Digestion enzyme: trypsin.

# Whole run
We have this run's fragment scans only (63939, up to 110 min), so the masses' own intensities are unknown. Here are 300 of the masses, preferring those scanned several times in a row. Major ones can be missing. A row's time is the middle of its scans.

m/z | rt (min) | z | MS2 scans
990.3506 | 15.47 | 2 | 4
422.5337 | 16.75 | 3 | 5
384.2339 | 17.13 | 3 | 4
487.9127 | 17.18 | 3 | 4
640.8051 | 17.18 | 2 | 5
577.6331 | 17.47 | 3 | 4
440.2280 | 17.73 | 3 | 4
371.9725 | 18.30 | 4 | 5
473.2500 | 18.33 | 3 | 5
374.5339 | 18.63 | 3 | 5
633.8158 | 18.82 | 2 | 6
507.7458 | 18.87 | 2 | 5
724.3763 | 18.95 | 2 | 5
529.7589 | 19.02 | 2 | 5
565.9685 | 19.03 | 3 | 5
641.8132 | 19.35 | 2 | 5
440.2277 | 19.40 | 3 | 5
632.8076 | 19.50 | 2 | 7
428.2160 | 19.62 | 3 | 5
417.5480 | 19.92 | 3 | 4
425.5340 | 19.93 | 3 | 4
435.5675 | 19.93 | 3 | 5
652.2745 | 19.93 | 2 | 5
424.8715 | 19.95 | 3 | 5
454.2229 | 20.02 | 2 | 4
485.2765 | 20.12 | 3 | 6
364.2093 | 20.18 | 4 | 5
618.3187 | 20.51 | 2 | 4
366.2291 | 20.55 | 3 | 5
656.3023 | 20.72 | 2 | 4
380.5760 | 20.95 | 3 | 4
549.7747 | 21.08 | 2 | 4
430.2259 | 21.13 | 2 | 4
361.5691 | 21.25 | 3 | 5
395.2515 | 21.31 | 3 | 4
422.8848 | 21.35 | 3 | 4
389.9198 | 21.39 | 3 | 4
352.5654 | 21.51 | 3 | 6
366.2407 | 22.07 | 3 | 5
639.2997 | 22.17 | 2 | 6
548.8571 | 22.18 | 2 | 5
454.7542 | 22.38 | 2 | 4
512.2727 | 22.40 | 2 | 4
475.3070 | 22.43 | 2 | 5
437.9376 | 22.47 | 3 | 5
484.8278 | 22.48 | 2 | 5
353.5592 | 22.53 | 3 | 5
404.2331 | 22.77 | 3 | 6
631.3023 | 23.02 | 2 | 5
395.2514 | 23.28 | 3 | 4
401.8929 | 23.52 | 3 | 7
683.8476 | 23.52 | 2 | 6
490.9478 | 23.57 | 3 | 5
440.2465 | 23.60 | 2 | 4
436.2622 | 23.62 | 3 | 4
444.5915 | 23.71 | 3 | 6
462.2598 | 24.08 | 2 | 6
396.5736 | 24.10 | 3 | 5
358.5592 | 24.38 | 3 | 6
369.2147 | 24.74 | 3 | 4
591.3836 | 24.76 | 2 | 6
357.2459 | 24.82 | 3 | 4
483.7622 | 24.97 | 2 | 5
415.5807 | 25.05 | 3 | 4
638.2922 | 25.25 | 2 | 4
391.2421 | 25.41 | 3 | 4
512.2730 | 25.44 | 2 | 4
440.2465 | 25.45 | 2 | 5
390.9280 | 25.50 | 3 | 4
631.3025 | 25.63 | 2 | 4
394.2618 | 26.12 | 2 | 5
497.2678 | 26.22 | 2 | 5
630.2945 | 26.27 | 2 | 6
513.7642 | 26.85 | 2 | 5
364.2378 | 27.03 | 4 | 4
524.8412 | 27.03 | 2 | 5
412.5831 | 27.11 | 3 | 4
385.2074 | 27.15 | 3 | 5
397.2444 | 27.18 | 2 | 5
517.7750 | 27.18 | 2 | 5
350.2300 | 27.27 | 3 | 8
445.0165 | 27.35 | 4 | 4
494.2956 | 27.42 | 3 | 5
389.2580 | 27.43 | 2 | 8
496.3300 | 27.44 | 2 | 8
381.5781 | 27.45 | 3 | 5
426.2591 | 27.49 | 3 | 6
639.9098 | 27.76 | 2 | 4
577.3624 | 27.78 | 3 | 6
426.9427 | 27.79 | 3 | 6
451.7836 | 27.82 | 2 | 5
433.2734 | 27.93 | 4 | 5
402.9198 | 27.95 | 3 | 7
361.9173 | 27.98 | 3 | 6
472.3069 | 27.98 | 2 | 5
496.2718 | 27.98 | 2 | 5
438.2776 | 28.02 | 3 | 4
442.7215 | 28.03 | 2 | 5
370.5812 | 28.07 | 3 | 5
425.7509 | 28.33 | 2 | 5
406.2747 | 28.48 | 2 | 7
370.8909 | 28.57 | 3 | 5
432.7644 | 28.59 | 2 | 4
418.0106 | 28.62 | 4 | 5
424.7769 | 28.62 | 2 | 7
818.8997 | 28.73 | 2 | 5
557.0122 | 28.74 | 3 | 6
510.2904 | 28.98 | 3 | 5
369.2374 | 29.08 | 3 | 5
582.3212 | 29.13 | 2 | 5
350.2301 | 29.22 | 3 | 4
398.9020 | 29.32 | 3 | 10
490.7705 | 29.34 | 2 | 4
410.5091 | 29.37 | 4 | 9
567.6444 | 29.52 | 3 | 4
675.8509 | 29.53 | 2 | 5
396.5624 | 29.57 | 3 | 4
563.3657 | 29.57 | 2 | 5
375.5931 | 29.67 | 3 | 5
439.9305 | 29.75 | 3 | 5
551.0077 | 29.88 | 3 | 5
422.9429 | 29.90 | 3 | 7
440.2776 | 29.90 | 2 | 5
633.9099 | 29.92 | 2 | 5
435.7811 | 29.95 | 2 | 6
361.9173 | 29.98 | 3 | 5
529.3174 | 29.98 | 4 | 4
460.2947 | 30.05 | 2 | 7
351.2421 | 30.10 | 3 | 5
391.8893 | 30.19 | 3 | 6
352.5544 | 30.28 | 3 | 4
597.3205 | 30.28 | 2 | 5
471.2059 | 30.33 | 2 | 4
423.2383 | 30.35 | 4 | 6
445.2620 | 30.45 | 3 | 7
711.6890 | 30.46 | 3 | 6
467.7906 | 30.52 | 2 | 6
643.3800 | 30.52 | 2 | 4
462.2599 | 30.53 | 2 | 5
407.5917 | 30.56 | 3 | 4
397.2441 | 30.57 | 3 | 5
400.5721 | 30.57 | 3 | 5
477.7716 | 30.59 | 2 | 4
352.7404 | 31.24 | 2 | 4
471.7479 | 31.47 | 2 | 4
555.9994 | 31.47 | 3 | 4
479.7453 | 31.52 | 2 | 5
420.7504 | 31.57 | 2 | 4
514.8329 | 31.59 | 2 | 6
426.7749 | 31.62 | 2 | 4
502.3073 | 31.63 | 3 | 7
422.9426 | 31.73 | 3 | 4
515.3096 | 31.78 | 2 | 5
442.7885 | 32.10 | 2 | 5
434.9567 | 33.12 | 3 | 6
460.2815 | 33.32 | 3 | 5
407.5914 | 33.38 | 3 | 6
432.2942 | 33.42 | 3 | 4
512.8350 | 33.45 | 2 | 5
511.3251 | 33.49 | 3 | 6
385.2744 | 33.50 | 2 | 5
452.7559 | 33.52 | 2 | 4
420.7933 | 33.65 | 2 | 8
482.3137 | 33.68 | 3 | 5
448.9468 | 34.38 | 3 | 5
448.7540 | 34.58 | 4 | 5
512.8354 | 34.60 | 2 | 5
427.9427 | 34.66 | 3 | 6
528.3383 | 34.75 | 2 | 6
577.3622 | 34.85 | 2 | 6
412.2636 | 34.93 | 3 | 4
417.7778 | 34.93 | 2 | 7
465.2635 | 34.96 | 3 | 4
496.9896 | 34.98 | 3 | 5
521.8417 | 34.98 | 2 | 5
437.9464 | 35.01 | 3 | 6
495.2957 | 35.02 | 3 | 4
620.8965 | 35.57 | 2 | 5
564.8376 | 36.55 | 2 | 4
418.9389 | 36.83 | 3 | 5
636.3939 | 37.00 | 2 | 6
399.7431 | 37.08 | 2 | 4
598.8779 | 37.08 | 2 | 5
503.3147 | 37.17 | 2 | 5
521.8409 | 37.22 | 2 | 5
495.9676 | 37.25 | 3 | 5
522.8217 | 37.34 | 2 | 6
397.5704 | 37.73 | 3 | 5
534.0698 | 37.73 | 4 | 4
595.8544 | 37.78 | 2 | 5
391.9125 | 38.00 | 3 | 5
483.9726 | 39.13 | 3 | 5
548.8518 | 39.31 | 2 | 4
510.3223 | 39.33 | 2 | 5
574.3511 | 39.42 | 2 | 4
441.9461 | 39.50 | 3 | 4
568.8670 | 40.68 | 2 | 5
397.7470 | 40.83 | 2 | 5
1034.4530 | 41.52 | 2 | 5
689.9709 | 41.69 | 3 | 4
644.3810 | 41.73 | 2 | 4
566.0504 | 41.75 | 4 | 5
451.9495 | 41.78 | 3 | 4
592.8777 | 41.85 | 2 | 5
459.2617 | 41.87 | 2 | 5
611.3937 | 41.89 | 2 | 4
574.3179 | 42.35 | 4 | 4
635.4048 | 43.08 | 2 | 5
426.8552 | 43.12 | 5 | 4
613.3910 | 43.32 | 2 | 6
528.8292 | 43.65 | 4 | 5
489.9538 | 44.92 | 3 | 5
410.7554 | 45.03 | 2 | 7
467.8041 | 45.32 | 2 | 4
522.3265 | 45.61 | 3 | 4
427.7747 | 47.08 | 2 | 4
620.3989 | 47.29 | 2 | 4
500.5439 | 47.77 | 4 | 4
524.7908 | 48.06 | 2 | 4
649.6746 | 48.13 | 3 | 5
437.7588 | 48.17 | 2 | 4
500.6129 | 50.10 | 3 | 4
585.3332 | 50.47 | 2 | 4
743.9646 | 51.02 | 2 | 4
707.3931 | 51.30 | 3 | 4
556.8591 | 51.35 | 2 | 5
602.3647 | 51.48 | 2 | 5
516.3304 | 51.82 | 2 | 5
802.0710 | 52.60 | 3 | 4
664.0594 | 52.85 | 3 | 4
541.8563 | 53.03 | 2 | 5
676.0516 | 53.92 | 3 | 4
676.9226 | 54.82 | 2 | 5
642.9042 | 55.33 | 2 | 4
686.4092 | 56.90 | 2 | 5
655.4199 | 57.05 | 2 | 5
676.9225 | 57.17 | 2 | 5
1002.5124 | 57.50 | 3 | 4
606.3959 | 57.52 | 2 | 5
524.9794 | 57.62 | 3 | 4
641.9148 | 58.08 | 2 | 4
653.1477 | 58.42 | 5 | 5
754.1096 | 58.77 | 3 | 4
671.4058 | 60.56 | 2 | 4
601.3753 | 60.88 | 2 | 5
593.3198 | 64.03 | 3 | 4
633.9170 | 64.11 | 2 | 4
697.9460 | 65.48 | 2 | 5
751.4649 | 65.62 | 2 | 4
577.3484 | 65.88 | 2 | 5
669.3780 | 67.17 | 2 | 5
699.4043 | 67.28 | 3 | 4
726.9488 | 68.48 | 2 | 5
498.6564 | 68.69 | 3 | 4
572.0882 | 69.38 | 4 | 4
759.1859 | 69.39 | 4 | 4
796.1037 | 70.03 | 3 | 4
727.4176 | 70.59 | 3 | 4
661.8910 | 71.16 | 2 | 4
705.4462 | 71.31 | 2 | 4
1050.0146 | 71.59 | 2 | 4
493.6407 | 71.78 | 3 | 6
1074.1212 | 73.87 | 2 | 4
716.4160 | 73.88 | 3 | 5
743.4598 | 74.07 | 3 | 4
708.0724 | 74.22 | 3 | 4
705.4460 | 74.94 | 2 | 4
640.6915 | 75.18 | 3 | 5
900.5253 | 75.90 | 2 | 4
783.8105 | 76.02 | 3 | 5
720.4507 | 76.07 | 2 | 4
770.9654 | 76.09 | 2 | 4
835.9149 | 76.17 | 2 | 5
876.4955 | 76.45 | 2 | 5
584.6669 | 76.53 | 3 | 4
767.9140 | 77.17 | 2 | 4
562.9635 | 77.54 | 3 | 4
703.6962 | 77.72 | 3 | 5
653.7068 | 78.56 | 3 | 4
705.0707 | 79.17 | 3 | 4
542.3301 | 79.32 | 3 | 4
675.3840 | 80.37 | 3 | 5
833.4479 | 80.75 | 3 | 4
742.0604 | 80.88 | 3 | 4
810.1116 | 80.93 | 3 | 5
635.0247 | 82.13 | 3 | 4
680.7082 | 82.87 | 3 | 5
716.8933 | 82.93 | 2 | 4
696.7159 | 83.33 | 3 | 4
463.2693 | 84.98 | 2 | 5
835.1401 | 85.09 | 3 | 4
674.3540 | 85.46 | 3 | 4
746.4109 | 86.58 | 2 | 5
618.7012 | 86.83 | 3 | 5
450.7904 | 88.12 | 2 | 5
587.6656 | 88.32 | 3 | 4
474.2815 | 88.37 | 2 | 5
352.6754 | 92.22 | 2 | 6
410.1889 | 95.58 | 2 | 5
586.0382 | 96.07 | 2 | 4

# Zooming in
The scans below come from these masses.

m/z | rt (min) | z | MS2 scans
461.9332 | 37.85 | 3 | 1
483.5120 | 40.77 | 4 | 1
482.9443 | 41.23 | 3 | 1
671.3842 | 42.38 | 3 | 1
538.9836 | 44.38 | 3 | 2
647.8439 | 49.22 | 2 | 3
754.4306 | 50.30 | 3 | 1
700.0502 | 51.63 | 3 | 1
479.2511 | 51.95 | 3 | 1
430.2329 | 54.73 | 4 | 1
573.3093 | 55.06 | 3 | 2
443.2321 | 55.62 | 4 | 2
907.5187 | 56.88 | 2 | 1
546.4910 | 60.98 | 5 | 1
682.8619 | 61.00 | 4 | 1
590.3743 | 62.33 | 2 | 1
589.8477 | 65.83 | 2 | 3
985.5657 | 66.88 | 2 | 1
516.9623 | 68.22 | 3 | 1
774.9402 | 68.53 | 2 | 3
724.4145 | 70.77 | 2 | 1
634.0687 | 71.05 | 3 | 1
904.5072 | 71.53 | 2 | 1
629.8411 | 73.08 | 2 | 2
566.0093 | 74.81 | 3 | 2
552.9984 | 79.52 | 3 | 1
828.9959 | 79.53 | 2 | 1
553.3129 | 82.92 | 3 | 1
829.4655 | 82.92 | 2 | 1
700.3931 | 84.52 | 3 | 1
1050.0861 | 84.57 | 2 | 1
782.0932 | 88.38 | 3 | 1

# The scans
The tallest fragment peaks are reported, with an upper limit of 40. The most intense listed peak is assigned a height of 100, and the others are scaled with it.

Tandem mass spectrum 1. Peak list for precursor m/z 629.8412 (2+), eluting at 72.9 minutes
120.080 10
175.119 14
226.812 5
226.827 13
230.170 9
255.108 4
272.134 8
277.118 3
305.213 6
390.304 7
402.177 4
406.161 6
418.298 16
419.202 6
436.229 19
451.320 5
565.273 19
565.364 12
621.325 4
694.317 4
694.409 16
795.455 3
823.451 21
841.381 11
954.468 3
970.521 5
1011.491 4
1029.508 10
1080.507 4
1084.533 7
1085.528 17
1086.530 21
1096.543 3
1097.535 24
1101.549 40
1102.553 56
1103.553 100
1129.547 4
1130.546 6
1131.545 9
Assignment: [TMTpro]-LFEEFNR
Est. probability: 99%
Identified fragments:
120.080,imm(F)
175.119,y1+
272.134,y2-NH3+
305.213,tag ion
390.304,a1+
406.161,internal FEE
418.298,b1+
419.202,y3-NH3+
436.229,y3+
565.273,y4+
565.364,b2+
621.325,prec-NH3++
694.317,y5+
694.409,b3+
795.455,a4+
823.451,b4+
841.381,y6+
970.521,b5+

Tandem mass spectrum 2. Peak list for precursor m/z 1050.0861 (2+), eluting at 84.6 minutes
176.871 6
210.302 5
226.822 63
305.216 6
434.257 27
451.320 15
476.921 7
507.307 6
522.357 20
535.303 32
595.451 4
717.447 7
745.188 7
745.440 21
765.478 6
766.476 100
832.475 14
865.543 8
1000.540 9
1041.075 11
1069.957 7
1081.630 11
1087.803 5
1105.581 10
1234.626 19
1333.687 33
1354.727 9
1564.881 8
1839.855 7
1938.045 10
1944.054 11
Assignment: [TMTpro]-ETPISWSEVPFAK[TMTpro]
Est. probability: 99%
Identified fragments:
305.216,tag ion
434.257,b1+
451.320,y1+
507.307,a2+
522.357,y2+
535.303,b2+
717.447,a4+
745.440,b4+
766.476,y4+
832.475,b5+
865.543,y5+
1000.540,b6-H2O+
1041.075,prec-H2O++
1081.630,y7+
1105.581,b7+
1234.626,b8+
1333.687,b9+
1354.727,y9+
1564.881,y11+

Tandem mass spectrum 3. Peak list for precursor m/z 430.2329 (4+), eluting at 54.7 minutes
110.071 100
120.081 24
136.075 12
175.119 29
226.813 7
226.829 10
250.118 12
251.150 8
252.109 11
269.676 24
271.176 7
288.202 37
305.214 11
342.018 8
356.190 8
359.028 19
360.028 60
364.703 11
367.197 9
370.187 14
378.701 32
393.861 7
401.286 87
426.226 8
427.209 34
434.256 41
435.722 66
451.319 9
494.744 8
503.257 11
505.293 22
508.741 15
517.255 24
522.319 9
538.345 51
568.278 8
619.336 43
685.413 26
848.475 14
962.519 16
Assignment: [TMTpro]-EANHNYFHLLR
Est. probability: 99%
Identified fragments:
110.071,imm(H)
120.081,imm(F)
136.075,imm(Y)
175.119,y1+
251.150,internal HL
252.109,internal NH
269.676,y4++
271.176,y2-NH3+
288.202,y2+
305.214,tag ion
367.197,y8+++
370.187,b4-NH3++
378.701,b4++
401.286,y3+
427.209,b5-NH3++
434.256,b1+
435.722,b5++
505.293,b2+
508.741,b6-NH3++
517.255,b6++
538.345,y4+
619.336,b3+
685.413,y5+
848.475,y6+
962.519,y7+

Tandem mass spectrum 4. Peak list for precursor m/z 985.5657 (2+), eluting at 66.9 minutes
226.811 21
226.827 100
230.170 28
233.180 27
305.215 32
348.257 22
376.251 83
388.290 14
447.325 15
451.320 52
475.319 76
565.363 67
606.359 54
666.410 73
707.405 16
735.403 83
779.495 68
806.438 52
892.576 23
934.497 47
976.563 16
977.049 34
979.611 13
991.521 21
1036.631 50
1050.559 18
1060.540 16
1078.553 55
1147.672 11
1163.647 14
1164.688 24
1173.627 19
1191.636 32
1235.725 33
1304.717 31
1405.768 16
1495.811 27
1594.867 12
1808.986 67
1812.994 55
Assignment: [TMTpro]-AVMEAQGSILTNK[TMTpro]
Est. probability: 99%
Identified fragments:
305.215,tag ion
348.257,a1+
376.251,b1+
447.325,a2+
451.320,y1+
475.319,b2+
565.363,y2+
606.359,b3+
666.410,y3+
707.405,a4+
735.403,b4+
779.495,y4+
806.438,b5+
892.576,y5+
934.497,b6+
976.563,prec-H2O++
977.049,prec-NH3++
979.611,y6+
991.521,b7+
1036.631,y7+
1050.559,a8+
1060.540,b8-H2O+
1078.553,b8+
1147.672,y8-NH3+
1163.647,a9+
1164.688,y8+
1173.627,b9-H2O+
1191.636,b9+
1235.725,y9+
1304.717,b10+
1405.768,b11+
1495.811,y11+
1594.867,y12+

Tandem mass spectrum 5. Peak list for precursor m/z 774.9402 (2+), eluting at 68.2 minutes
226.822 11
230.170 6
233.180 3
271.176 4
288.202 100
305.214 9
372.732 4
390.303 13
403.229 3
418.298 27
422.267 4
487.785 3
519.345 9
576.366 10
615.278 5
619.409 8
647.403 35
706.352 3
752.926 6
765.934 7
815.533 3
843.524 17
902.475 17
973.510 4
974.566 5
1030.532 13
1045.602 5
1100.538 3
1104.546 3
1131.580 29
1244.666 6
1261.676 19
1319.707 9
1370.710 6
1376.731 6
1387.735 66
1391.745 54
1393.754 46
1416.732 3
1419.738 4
Assignment: [TMTpro]-LTGAPVMATDLR
Est. probability: 99%
Identified fragments:
271.176,y2-NH3+
288.202,y2+
305.214,tag ion
390.303,a1+
403.229,y3+
418.298,b1+
519.345,b2+
576.366,b3+
615.278,internal PVMATD
619.409,a4+
647.403,b4+
706.352,y6+
765.934,prec-H2O++
815.533,a6+
843.524,b6+
902.475,y8+
973.510,y9+
974.566,b7+
1030.532,y10+
1045.602,b8+
1131.580,y11+
1261.676,b10+

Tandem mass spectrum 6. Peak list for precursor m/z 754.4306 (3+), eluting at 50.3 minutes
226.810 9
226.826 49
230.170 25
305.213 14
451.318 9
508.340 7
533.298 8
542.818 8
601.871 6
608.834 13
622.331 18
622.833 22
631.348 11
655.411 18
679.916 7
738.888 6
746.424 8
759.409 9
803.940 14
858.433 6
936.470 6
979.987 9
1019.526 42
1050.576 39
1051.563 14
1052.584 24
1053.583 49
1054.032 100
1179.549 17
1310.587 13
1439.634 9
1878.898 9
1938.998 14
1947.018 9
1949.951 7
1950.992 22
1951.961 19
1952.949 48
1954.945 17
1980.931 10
Assignment: [TMTpro]-GGNAGGGQGVK[TMTpro]DFGK[TMTpro]
Est. probability: 90%
Identified fragments:
305.213,tag ion
451.318,y1+
508.340,y2+
533.298,b3+
601.871,y5++
655.411,y3+
679.916,y7++
746.424,b11++
803.940,b12++

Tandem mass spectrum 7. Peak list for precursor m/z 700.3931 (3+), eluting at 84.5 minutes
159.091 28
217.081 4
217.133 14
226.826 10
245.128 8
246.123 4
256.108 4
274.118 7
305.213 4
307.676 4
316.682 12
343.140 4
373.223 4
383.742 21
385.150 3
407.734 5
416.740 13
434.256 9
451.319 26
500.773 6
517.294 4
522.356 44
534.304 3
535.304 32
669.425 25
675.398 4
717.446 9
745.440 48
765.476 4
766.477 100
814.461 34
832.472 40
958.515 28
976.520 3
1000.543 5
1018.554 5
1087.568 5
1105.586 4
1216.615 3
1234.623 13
The same neutral mass as scan 2, at another charge and at about the same time. Shared peaks include scan 2's b2+, b4+, b5+, b7+, b8+, y1+, y2+ and y4+.
Assignment: [TMTpro]-ETPISWSEVPFAK[TMTpro]
Est. probability: 99%
Identified fragments:
159.091,imm(W)
217.081,internal SE
217.133,internal PF-CO
245.128,internal PF
246.123,internal SW-CO
256.108,internal SW-H2O
274.118,internal SW
305.213,tag ion
383.742,y4++
434.256,b1+
451.319,y1+
517.294,b2-H2O+
522.356,y2+
535.304,b2+
669.425,y3+
717.446,a4+
745.440,b4+
766.477,y4+
814.461,b5-H2O+
832.472,b5+
1000.543,b6-H2O+
1018.554,b6+
1087.568,b7-H2O+
1105.586,b7+
1216.615,b8-H2O+
1234.623,b8+

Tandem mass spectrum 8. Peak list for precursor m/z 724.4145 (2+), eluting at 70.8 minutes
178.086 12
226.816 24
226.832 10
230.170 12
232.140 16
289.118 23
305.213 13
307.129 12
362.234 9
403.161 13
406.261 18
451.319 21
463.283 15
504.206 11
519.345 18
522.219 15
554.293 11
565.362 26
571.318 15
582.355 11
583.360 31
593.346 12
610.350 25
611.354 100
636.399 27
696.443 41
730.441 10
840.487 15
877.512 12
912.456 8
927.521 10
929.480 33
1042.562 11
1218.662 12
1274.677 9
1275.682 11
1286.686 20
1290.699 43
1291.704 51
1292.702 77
Assignment: [TMTpro]-TLPNFPIEGR
Est. probability: 99%
Identified fragments:
232.140,y2+
305.213,tag ion
406.261,b1+
519.345,b2+
554.293,y5-NH3+
571.318,y5+
730.441,b4+
877.512,b5+
912.456,y8-NH3+
929.480,y8+
1042.562,y9+

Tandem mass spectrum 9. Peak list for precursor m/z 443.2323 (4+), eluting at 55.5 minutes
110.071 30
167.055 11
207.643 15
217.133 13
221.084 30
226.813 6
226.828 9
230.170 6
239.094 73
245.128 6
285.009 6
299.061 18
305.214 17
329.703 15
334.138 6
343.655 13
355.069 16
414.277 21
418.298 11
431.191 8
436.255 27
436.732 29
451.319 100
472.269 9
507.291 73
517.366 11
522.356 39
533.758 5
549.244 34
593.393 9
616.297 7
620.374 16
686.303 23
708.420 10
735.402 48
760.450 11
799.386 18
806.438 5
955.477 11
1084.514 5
Assignment: [TMTpro]-HPFEGVLHNMER
Est. probability: 99%
Identified fragments:
110.071,imm(H)
305.214,tag ion
334.138,internal FEG
343.655,y5++
414.277,a1+
431.191,internal PFEG
436.732,b5++
533.758,y9-H2O++
549.244,y4+
616.297,y10++
686.303,y5+
799.386,y6+
955.477,y8+
1084.514,y9+
Probably co-isolated: [TMTpro]-MAIDAAK[TMTpro] (3+), giving y1+ 451.319, b2+ 507.291, y2+ 522.356, y3+ 593.393, b3+ 620.374, y4+ 708.420, b4+ 735.402, b5+ 806.438

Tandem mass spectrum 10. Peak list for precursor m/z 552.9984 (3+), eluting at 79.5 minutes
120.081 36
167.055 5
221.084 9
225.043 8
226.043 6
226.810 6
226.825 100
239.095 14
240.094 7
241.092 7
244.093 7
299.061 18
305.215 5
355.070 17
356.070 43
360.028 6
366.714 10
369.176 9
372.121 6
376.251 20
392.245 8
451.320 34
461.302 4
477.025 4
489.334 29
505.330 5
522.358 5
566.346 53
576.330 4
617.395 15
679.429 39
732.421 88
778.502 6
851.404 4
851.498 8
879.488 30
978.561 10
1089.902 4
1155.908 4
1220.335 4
Assignment: [TMTpro]-ALQDFVIDK[TMTpro]
Est. probability: 99%
Identified fragments:
120.081,imm(F)
244.093,internal QD
305.215,tag ion
376.251,b1+
451.320,y1+
489.334,b2+
566.346,y2+
617.395,b3+
679.429,y3+
732.421,b4+
778.502,y4+
851.498,a5+
879.488,b5+
978.561,b6+

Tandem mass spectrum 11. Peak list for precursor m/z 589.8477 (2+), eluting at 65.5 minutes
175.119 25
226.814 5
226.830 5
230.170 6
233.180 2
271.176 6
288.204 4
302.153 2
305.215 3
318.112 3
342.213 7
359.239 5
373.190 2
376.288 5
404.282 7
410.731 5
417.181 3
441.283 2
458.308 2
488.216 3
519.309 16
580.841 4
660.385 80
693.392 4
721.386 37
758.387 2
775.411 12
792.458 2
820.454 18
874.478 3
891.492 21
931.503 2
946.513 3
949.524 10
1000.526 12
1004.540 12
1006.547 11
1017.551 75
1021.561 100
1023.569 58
Assignment: [TMTpro]-VDAMVALR
Est. probability: 99%
Identified fragments:
175.119,y1+
271.176,y2-NH3+
288.204,y2+
302.153,internal AMV
305.215,tag ion
318.112,internal DAM
342.213,y3-NH3+
359.239,y3+
373.190,internal AMVA
376.288,a1+
404.282,b1+
417.181,internal DAMV
441.283,y4-NH3+
458.308,y4+
519.309,b2+
580.841,prec-H2O++
660.385,y6+
693.392,a4+
721.386,b4+
758.387,y7-NH3+
775.411,y7+
792.458,a5+
820.454,b5+
891.492,b6+

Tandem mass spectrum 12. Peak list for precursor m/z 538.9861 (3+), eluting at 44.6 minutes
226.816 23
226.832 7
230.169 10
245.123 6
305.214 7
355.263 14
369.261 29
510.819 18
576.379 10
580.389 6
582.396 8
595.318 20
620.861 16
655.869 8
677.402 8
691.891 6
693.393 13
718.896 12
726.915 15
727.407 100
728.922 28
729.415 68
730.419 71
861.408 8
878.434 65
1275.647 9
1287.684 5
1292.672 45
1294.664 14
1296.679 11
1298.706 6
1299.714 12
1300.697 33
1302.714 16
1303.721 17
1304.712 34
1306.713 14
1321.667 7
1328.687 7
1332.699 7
Assignment: [TMTpro]-K[TMTpro]PGEYGLSR
Est. probability: 99%
Identified fragments:
245.123,y2-NH3+
305.214,tag ion
369.261,b1++
510.819,b4++
595.318,y5+
620.861,b6++
677.402,b7++
861.408,y8-NH3+
878.434,y8+

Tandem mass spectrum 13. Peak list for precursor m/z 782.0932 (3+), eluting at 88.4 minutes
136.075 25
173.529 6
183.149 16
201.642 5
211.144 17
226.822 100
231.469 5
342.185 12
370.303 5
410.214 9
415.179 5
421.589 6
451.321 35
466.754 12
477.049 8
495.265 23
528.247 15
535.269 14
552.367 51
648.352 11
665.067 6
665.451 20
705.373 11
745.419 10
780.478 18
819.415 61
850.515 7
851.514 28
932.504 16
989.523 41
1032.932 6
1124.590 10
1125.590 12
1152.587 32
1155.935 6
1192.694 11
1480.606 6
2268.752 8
Assignment: [TMTpro]-DDLGNLGYPLMADLTK[TMTpro]
Est. probability: 99%
Identified fragments:
136.075,imm(Y)
183.149,internal PL-CO
211.144,internal PL
342.185,internal PLM
451.321,y1+
528.247,internal PLMAD
535.269,b2+
552.367,y2+
648.352,b3+
665.451,y3+
705.373,b4+
780.478,y4+
819.415,b5+
851.514,y5+
932.504,b6+
989.523,b7+
1124.590,a8+
1125.590,a8+ isotope
1152.587,b8+
1192.694,y8+

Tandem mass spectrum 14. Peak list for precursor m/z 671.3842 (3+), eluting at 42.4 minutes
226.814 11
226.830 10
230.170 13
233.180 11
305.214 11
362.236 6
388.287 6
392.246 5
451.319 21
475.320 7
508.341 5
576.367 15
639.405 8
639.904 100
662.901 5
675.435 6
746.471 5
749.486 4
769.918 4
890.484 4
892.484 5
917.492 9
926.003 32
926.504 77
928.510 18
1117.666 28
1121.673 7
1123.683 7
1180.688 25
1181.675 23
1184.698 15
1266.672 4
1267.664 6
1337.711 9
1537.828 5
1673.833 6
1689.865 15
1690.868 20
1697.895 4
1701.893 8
Assignment: [TMTpro]-GITVATNSNK[TMTpro]NER
Est. probability: 90%
Identified fragments:
305.214,tag ion
362.236,b1+
475.320,b2+
576.367,b3+
675.435,b4+
746.471,b5+
1266.672,y8+
1337.711,y9+
1537.828,y11+

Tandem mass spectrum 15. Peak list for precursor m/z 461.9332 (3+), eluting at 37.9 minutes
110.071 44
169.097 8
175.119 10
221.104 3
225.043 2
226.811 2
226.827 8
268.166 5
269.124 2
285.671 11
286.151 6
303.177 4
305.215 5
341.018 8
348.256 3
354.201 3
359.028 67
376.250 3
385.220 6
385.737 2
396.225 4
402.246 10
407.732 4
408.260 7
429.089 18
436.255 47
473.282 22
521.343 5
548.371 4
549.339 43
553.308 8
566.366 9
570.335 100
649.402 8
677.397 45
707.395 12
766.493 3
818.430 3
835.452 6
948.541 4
Assignment: [TMTpro]-MIQHPAVQR
Est. probability: 99%
Identified fragments:
110.071,imm(H)
169.097,internal PA
175.119,y1+
268.166,internal PAV
285.671,y5++
286.151,y2-NH3+
303.177,y2+
305.215,tag ion
354.201,y6++
385.220,y3-NH3+
396.225,internal PAVQ
402.246,y3+
407.732,b4++
408.260,a1+
436.255,b1+
473.282,y4+
521.343,a2+
549.339,b2+
553.308,y5-NH3+
570.335,y5+
649.402,a3+
677.397,b3+
707.395,y6+
818.430,y7-NH3+
835.452,y7+
948.541,y8+

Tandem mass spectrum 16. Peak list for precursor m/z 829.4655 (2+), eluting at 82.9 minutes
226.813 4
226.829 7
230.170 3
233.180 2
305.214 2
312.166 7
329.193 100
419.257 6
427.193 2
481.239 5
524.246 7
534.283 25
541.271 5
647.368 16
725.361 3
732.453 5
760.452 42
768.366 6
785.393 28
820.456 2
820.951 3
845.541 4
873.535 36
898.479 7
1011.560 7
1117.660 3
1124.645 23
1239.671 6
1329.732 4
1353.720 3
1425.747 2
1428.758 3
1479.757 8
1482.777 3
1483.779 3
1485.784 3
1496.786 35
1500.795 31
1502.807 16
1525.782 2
Assignment: [TMTpro]-NDLLIPFPDGPR
Est. probability: 99%
Identified fragments:
305.214,tag ion
312.166,y3-NH3+
329.193,y3+
419.257,b1+
427.193,y4-NH3+
524.246,y5-NH3+
534.283,b2+
541.271,y5+
647.368,b3+
732.453,a4+
760.452,b4+
768.366,y7-NH3+
785.393,y7+
820.456,prec-H2O++
820.951,prec-NH3++
845.541,a5+
873.535,b5+
898.479,y8+
1011.560,y9+
1117.660,b7+
1124.645,y10+
1239.671,y11+
1329.732,b9+

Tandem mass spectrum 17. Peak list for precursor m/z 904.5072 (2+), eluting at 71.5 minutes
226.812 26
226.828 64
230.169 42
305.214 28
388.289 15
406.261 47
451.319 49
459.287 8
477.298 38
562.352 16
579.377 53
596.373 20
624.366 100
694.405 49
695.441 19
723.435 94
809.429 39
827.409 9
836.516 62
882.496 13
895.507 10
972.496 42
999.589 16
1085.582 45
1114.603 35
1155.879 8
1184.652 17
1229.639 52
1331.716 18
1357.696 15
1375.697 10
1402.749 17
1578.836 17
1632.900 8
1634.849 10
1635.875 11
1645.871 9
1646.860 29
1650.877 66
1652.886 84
Assignment: [TMTpro]-TAFVLYDDQK[TMTpro]
Est. probability: 99%
Identified fragments:
305.214,tag ion
406.261,b1+
451.319,y1+
459.287,b2-H2O+
477.298,b2+
562.352,y2-NH3+
579.377,y2+
596.373,a3+
624.366,b3+
694.405,y3+
695.441,a4+
723.435,b4+
809.429,y4+
836.516,b5+
895.507,prec-H2O++
972.496,y5+
999.589,b6+
1085.582,y6+
1114.603,b7+
1184.652,y7+
1229.639,b8+
1331.716,y8+
1357.696,b9+
1402.749,y9+

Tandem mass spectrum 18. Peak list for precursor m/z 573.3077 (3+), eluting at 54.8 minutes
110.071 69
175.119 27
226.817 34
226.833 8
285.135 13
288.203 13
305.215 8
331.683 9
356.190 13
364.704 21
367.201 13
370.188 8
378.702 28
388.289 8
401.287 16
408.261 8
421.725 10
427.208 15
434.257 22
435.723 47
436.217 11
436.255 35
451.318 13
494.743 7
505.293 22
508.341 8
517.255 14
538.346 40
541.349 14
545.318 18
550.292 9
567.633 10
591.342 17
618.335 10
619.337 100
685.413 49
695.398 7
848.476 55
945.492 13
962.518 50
The same neutral mass as scan 3, in a different charge state and at about the same time. Shared peaks include that scan's b6++, y1+, y2+, y3+, y4+, y5+, y6+ and y7+.
Assignment: [TMTpro]-EANHNYFHLLR
Est. probability: 99%
Identified fragments:
110.071,imm(H)
175.119,y1+
285.135,internal FH
288.203,y2+
305.215,tag ion
370.188,b4-NH3++
378.702,b4++
401.287,y3+
427.208,b5-NH3++
434.257,b1+
435.723,b5++
505.293,b2+
517.255,b6++
538.346,y4+
550.292,y8++
567.633,prec-NH3+++
591.342,a3+
619.337,b3+
685.413,y5+
848.476,y6+
945.492,y7-NH3+
962.518,y7+

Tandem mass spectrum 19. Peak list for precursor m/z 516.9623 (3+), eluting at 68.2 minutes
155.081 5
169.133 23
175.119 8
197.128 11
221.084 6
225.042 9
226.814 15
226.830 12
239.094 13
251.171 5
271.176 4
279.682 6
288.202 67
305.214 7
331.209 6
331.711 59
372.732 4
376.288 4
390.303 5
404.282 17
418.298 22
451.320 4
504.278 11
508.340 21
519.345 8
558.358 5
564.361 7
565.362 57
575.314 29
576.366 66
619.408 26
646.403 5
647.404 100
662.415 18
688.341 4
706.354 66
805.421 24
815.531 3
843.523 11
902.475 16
The same neutral mass as scan 5, at another charge and at about the same time. Recurring here: that scan's b1+, b2+, b3+, b4+, b6+, y2+, y6+ and y8+.
Assignment: [TMTpro]-LTGAPVMATDLR
Est. probability: 99%
Identified fragments:
169.133,internal PV-CO
175.119,y1+
197.128,internal PV
271.176,y2-NH3+
288.202,y2+
305.214,tag ion
390.303,a1+
418.298,b1+
504.278,y4+
519.345,b2+
558.358,b3-H2O+
575.314,y5+
576.366,b3+
619.408,a4+
647.404,b4+
688.341,y6-H2O+
706.354,y6+
805.421,y7+
815.531,a6+
843.523,b6+
902.475,y8+

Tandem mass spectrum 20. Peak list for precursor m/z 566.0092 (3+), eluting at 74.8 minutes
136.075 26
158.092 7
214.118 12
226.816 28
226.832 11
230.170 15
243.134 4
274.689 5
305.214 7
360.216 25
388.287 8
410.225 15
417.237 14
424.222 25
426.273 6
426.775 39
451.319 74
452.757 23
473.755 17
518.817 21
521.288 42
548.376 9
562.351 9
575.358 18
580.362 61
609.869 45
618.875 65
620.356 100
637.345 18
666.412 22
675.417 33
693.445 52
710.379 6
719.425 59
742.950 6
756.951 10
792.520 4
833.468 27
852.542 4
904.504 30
Assignment: [TMTpro]-TDVVNAVLEK[TMTpro]
Est. probability: 99%
Identified fragments:
214.118,internal VN
243.134,internal LE
305.214,tag ion
451.319,y1+
521.288,b2+
562.351,y2-H2O+
580.362,y2+
620.356,b3+
693.445,y3+
719.425,b4+
792.520,y4+
833.468,b5+
904.504,b6+

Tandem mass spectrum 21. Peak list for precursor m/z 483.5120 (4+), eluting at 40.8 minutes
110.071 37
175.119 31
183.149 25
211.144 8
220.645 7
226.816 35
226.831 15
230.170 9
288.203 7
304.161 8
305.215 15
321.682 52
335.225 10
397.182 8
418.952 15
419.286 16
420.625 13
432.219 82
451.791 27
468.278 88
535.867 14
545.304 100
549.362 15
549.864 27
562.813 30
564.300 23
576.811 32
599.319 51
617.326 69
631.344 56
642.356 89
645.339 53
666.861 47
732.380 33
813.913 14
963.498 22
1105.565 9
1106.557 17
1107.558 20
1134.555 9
Assignment: [TMTpro]-YMVGGRPSHPLQER
Est. probability: 99%
Identified fragments:
110.071,imm(H)
175.119,y1+
183.149,internal PL-CO
211.144,internal PL
304.161,y2+
305.215,tag ion
321.682,y5++
432.219,y3+
468.278,b1+
545.304,y4+
576.811,b8++
599.319,b2+
617.326,y11++
642.356,y5+
645.339,b9++
666.861,y12++
732.380,y13++
963.498,y8+

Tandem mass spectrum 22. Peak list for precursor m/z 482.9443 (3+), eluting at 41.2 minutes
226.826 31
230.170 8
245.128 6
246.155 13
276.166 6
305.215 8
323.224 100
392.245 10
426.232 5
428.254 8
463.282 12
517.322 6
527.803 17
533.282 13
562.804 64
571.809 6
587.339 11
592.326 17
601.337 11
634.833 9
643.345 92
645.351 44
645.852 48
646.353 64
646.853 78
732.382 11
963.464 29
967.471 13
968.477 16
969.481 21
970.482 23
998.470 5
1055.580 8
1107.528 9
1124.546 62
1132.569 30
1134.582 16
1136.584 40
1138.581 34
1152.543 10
Assignment: unidentified

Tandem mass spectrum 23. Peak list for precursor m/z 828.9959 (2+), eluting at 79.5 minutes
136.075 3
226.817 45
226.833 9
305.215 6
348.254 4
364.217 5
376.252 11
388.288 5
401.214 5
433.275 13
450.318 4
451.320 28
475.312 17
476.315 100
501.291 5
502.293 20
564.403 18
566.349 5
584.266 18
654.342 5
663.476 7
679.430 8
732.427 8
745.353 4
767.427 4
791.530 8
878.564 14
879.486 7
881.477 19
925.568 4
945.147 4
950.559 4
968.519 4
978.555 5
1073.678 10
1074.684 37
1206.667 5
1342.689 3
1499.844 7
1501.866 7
The same neutral mass as scan 10, in a different charge state and at about the same time. Recurring here: scan 10's b1+, b4+, b5+, b6+, y1+, y2+ and y3+.
Assignment: [TMTpro]-ALQDFVIDK[TMTpro]
Est. probability: 99%
Identified fragments:
305.215,tag ion
348.254,a1+
376.252,b1+
451.320,y1+
566.349,y2+
679.430,y3+
732.427,b4+
879.486,b5+
925.568,y5+
950.559,a6+
978.555,b6+
1206.667,b8+
Probably co-isolated: [TMTpro]-EYGLNYVTWSSPVQGVPER (3+), giving y3+ 401.214, b3+ 654.342, b4+ 767.427, y9+ 968.519

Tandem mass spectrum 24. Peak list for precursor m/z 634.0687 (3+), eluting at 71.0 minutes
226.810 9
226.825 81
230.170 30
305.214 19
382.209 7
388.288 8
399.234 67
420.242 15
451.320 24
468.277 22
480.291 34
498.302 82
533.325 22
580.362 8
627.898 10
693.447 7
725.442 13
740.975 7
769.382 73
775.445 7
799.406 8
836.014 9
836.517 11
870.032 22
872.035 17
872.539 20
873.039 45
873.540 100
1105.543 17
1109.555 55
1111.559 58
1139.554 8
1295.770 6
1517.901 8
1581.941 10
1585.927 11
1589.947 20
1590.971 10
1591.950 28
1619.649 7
Assignment: [TMTpro]-DLIEK[TMTpro]IEK[TMTpro]
Est. probability: 90%
Identified fragments:
305.214,tag ion
420.242,b1+
451.320,y1+
533.325,b2+
580.362,y2+
627.898,y5++
693.447,y3+
725.442,b7++
740.975,y7++
775.445,b4+

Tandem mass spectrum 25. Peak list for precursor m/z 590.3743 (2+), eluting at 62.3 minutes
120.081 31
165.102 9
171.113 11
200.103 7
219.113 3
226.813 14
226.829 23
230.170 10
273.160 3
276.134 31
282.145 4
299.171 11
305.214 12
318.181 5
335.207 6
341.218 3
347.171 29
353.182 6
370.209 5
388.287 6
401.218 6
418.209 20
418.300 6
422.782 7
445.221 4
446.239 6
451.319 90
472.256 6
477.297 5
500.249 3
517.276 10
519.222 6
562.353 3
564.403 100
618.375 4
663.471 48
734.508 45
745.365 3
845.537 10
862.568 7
Assignment: VAFQAVIK[TMTpro]
Est. probability: 99%
Identified fragments:
120.081,imm(F)
171.113,b2+
200.103,internal QA
219.113,internal AF
276.134,internal FQ
299.171,internal QAV
305.214,tag ion
318.181,b3+
347.171,internal AFQ
418.209,internal AFQA
446.239,b4+
451.319,y1+
500.249,b5-NH3+
517.276,b5+
564.403,y2+
663.471,y3+
734.508,y4+
845.537,y5-NH3+
862.568,y5+

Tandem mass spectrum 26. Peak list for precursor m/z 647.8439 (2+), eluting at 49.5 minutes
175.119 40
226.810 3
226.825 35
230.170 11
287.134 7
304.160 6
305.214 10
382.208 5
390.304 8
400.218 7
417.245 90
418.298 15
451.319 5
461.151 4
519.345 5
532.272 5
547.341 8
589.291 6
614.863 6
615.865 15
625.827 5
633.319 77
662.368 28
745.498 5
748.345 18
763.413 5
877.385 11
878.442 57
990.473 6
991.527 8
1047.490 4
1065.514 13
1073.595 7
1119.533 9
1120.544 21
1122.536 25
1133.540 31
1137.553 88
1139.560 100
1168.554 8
Assignment: [TMTpro]-IEDTDLER
Est. probability: 99%
Identified fragments:
175.119,y1+
287.134,y2-NH3+
304.160,y2+
305.214,tag ion
390.304,a1+
400.218,y3-NH3+
417.245,y3+
418.298,b1+
461.151,internal EDTD
519.345,a2+
532.272,y4+
547.341,b2+
633.319,y5+
662.368,b3+
748.345,y6+
763.413,b4+
877.385,y7+
878.442,b5+
991.527,b6+

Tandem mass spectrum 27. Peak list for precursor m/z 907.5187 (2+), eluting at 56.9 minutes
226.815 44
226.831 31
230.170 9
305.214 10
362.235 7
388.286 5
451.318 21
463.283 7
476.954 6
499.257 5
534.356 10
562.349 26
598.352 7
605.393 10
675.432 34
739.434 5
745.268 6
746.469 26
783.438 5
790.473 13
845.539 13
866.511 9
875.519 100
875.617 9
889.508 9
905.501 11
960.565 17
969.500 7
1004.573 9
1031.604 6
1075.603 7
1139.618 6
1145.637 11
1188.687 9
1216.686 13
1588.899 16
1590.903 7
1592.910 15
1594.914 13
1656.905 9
Assignment: [TMTpro]-GTVIAVDANAM[Oxidation]K[TMTpro]
Est. probability: 99%
Identified fragments:
305.214,tag ion
362.235,b1+
451.318,y1+
463.283,b2+
534.356,a3+
562.349,b3+
598.352,y2+
605.393,y3-CH4SO+
675.432,b4+
746.469,b5+
783.438,y4+
790.473,y5-CH4SO+
845.539,b6+
875.519,prec-CH4SO++
905.501,y6-CH4SO+
960.565,b7+
969.500,y6+
1004.573,y7-CH4SO+
1031.604,b8+
1075.603,y8-CH4SO+
1139.618,y8+
1145.637,b9+
1188.687,a10+
1216.686,b10+

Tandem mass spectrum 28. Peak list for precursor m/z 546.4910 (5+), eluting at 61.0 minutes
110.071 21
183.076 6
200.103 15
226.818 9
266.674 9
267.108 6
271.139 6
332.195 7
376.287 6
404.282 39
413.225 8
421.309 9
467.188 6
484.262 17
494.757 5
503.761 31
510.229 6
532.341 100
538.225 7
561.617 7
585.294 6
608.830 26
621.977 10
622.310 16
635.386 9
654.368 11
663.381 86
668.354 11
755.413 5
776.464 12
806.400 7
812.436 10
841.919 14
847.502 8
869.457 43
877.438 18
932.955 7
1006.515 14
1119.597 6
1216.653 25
Assignment: [TMTpro]-VQMLAQAAEEHPLHGGTGIAHTR
Est. probability: 99%
Identified fragments:
110.071,imm(H)
200.103,internal AQ
267.108,internal EH
271.139,internal AQA
376.287,a1+
404.282,b1+
413.225,y3+
467.188,internal AEEH
484.262,y4+
494.757,y10-H2O++
503.761,y10++
532.341,b2+
561.617,y16+++
585.294,y17+++
608.830,y12++
635.386,a3+
654.368,y6+
663.381,b3+
668.354,y13-H2O++
755.413,y7+
776.464,b4+
806.400,y15++
812.436,y8+
841.919,y16++
847.502,b5+
869.457,y9+
877.438,y17++
932.955,y18-NH3++
1006.515,y10+
1119.597,y11+
1216.653,y12+

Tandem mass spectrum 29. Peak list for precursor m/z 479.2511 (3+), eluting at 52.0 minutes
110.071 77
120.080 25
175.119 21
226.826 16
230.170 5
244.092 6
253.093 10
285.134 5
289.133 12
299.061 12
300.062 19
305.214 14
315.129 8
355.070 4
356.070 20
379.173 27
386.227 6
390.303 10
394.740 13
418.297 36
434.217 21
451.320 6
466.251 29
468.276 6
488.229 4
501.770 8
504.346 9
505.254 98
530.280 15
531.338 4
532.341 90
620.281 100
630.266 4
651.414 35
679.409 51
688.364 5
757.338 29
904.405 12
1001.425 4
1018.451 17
Assignment: [TMTpro]-INFHDAGAMR
Est. probability: 99%
Identified fragments:
110.071,imm(H)
120.080,imm(F)
175.119,y1+
244.092,internal DAG
253.093,internal HD
285.134,internal FH
289.133,y2-NH3+
305.214,tag ion
315.129,internal DAGA
379.173,y7++
390.303,a1+
418.297,b1+
434.217,y4+
466.251,b5++
488.229,y5-NH3+
501.770,b6++
504.346,a2+
505.254,y5+
530.280,b7++
532.341,b2+
620.281,y6+
651.414,a3+
679.409,b3+
757.338,y7+
904.405,y8+
1001.425,y9-NH3+
1018.451,y9+

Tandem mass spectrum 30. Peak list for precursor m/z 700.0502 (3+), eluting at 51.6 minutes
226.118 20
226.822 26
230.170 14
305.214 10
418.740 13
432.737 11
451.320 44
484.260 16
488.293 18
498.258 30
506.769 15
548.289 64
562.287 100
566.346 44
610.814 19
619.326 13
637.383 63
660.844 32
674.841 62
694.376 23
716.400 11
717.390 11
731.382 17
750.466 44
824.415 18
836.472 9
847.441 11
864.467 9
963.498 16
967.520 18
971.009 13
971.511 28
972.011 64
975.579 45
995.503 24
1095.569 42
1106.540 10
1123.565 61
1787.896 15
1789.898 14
Assignment: [TMTpro]-RTGNMMQPQLADK[TMTpro]
Est. probability: 99%
Identified fragments:
226.118,internal QP
305.214,tag ion
432.737,b5++
451.320,y1+
488.293,y6++
498.258,b6++
562.287,b7++
566.346,y2+
610.814,b8++
637.383,y3+
674.841,b9++
694.376,prec-NH3+++
716.400,b4-NH3+
731.382,b10++
750.466,y4+
824.415,b12++
836.472,a5+
847.441,b5-NH3+
864.467,b5+
975.579,y6+
995.503,b6+
1095.569,a7+
1106.540,b7-NH3+
1123.565,b7+

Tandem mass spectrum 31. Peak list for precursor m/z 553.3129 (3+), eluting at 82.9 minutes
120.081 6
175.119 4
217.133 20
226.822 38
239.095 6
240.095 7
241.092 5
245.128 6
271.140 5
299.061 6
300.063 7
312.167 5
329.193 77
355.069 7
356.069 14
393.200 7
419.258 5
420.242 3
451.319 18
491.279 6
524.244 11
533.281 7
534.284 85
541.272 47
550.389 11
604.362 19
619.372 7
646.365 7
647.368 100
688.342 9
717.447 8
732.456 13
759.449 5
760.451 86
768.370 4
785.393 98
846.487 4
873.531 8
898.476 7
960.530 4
The same neutral mass as scan 16, at another charge and at about the same time. The peaks in common include scan 16's b2+, b3+, b4+, b5+, y3+, y5+, y7+ and y8+.
Assignment: [TMTpro]-NDLLIPFPDGPR
Est. probability: 99%
Identified fragments:
120.081,imm(F)
175.119,y1+
217.133,internal PF-CO
245.128,internal PF
271.140,y5++
312.167,y3-NH3+
329.193,y3+
393.200,y7++
419.258,b1+
524.244,y5-NH3+
534.284,b2+
541.272,y5+
619.372,a3+
647.368,b3+
688.342,y6+
732.456,a4+
760.451,b4+
768.370,y7-NH3+
785.393,y7+
873.531,b5+
898.476,y8+
Probably co-isolated: [TMTpro]-DALLENFVK[TMTpro] (3+), giving y1+ 451.319, b2+ 491.279, y2+ 550.389, b3+ 604.362, b4+ 717.447, b5+ 846.487, b6+ 960.530

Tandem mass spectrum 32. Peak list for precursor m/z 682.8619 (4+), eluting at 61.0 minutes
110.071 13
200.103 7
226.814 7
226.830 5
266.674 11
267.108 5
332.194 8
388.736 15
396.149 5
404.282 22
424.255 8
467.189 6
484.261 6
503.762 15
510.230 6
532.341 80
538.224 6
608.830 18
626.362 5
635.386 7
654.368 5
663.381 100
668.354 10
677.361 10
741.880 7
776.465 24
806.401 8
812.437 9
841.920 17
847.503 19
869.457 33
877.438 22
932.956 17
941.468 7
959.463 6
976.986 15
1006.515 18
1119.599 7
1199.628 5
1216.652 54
Same neutral mass as scan 28, at another charge and at about the same time. The peaks in common include that scan's y10+, y10++, y11+, y12+, y12++, y15++, y16++ and y17++.
Assignment: [TMTpro]-VQMLAQAAEEHPLHGGTGIAHTR
Est. probability: 99%
Identified fragments:
110.071,imm(H)
200.103,internal AQ
267.108,internal EH
396.149,internal EEH
404.282,b1+
467.189,internal AEEH
484.261,y4+
503.762,y10++
532.341,b2+
608.830,y12++
635.386,a3+
654.368,y6+
663.381,b3+
668.354,y13-H2O++
677.361,y13++
741.880,y14++
776.465,b4+
806.401,y15++
812.437,y8+
841.920,y16++
847.503,b5+
869.457,y9+
877.438,y17++
932.956,y18-NH3++
941.468,y18++
976.986,y19++
1006.515,y10+
1119.599,y11+
1199.628,y12-NH3+
1216.652,y12+

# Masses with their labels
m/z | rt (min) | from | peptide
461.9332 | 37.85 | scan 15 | [TMTpro]-MIQHPAVQR
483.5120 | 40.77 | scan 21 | [TMTpro]-YMVGGRPSHPLQER
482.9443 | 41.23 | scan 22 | unlabelled
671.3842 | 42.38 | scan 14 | [TMTpro]-GITVATNSNK[TMTpro]NER
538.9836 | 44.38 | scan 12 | [TMTpro]-K[TMTpro]PGEYGLSR
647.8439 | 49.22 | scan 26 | [TMTpro]-IEDTDLER
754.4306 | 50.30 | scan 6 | [TMTpro]-GGNAGGGQGVK[TMTpro]DFGK[TMTpro]
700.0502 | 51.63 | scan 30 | [TMTpro]-RTGNMMQPQLADK[TMTpro]
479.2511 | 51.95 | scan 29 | [TMTpro]-INFHDAGAMR
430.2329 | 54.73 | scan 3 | [TMTpro]-EANHNYFHLLR
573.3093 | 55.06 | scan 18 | [TMTpro]-EANHNYFHLLR
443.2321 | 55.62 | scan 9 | [TMTpro]-HPFEGVLHNMER
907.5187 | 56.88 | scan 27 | [TMTpro]-GTVIAVDANAM[Oxidation]K[TMTpro]
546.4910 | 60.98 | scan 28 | [TMTpro]-VQMLAQAAEEHPLHGGTGIAHTR
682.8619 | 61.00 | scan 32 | [TMTpro]-VQMLAQAAEEHPLHGGTGIAHTR
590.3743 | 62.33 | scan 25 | VAFQAVIK[TMTpro]
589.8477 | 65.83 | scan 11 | [TMTpro]-VDAMVALR
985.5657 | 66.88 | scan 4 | [TMTpro]-AVMEAQGSILTNK[TMTpro]
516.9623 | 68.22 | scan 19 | [TMTpro]-LTGAPVMATDLR
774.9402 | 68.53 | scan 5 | [TMTpro]-LTGAPVMATDLR
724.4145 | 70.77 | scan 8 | [TMTpro]-TLPNFPIEGR
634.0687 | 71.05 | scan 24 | [TMTpro]-DLIEK[TMTpro]IEK[TMTpro]
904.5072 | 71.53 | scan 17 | [TMTpro]-TAFVLYDDQK[TMTpro]
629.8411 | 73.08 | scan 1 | [TMTpro]-LFEEFNR
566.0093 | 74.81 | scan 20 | [TMTpro]-TDVVNAVLEK[TMTpro]
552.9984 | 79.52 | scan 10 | [TMTpro]-ALQDFVIDK[TMTpro]
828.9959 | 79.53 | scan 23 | [TMTpro]-ALQDFVIDK[TMTpro]
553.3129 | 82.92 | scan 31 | [TMTpro]-NDLLIPFPDGPR
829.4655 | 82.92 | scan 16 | [TMTpro]-NDLLIPFPDGPR
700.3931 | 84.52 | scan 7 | [TMTpro]-ETPISWSEVPFAK[TMTpro]
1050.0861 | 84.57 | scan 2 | [TMTpro]-ETPISWSEVPFAK[TMTpro]
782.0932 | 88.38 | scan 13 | [TMTpro]-DDLGNLGYPLMADLTK[TMTpro]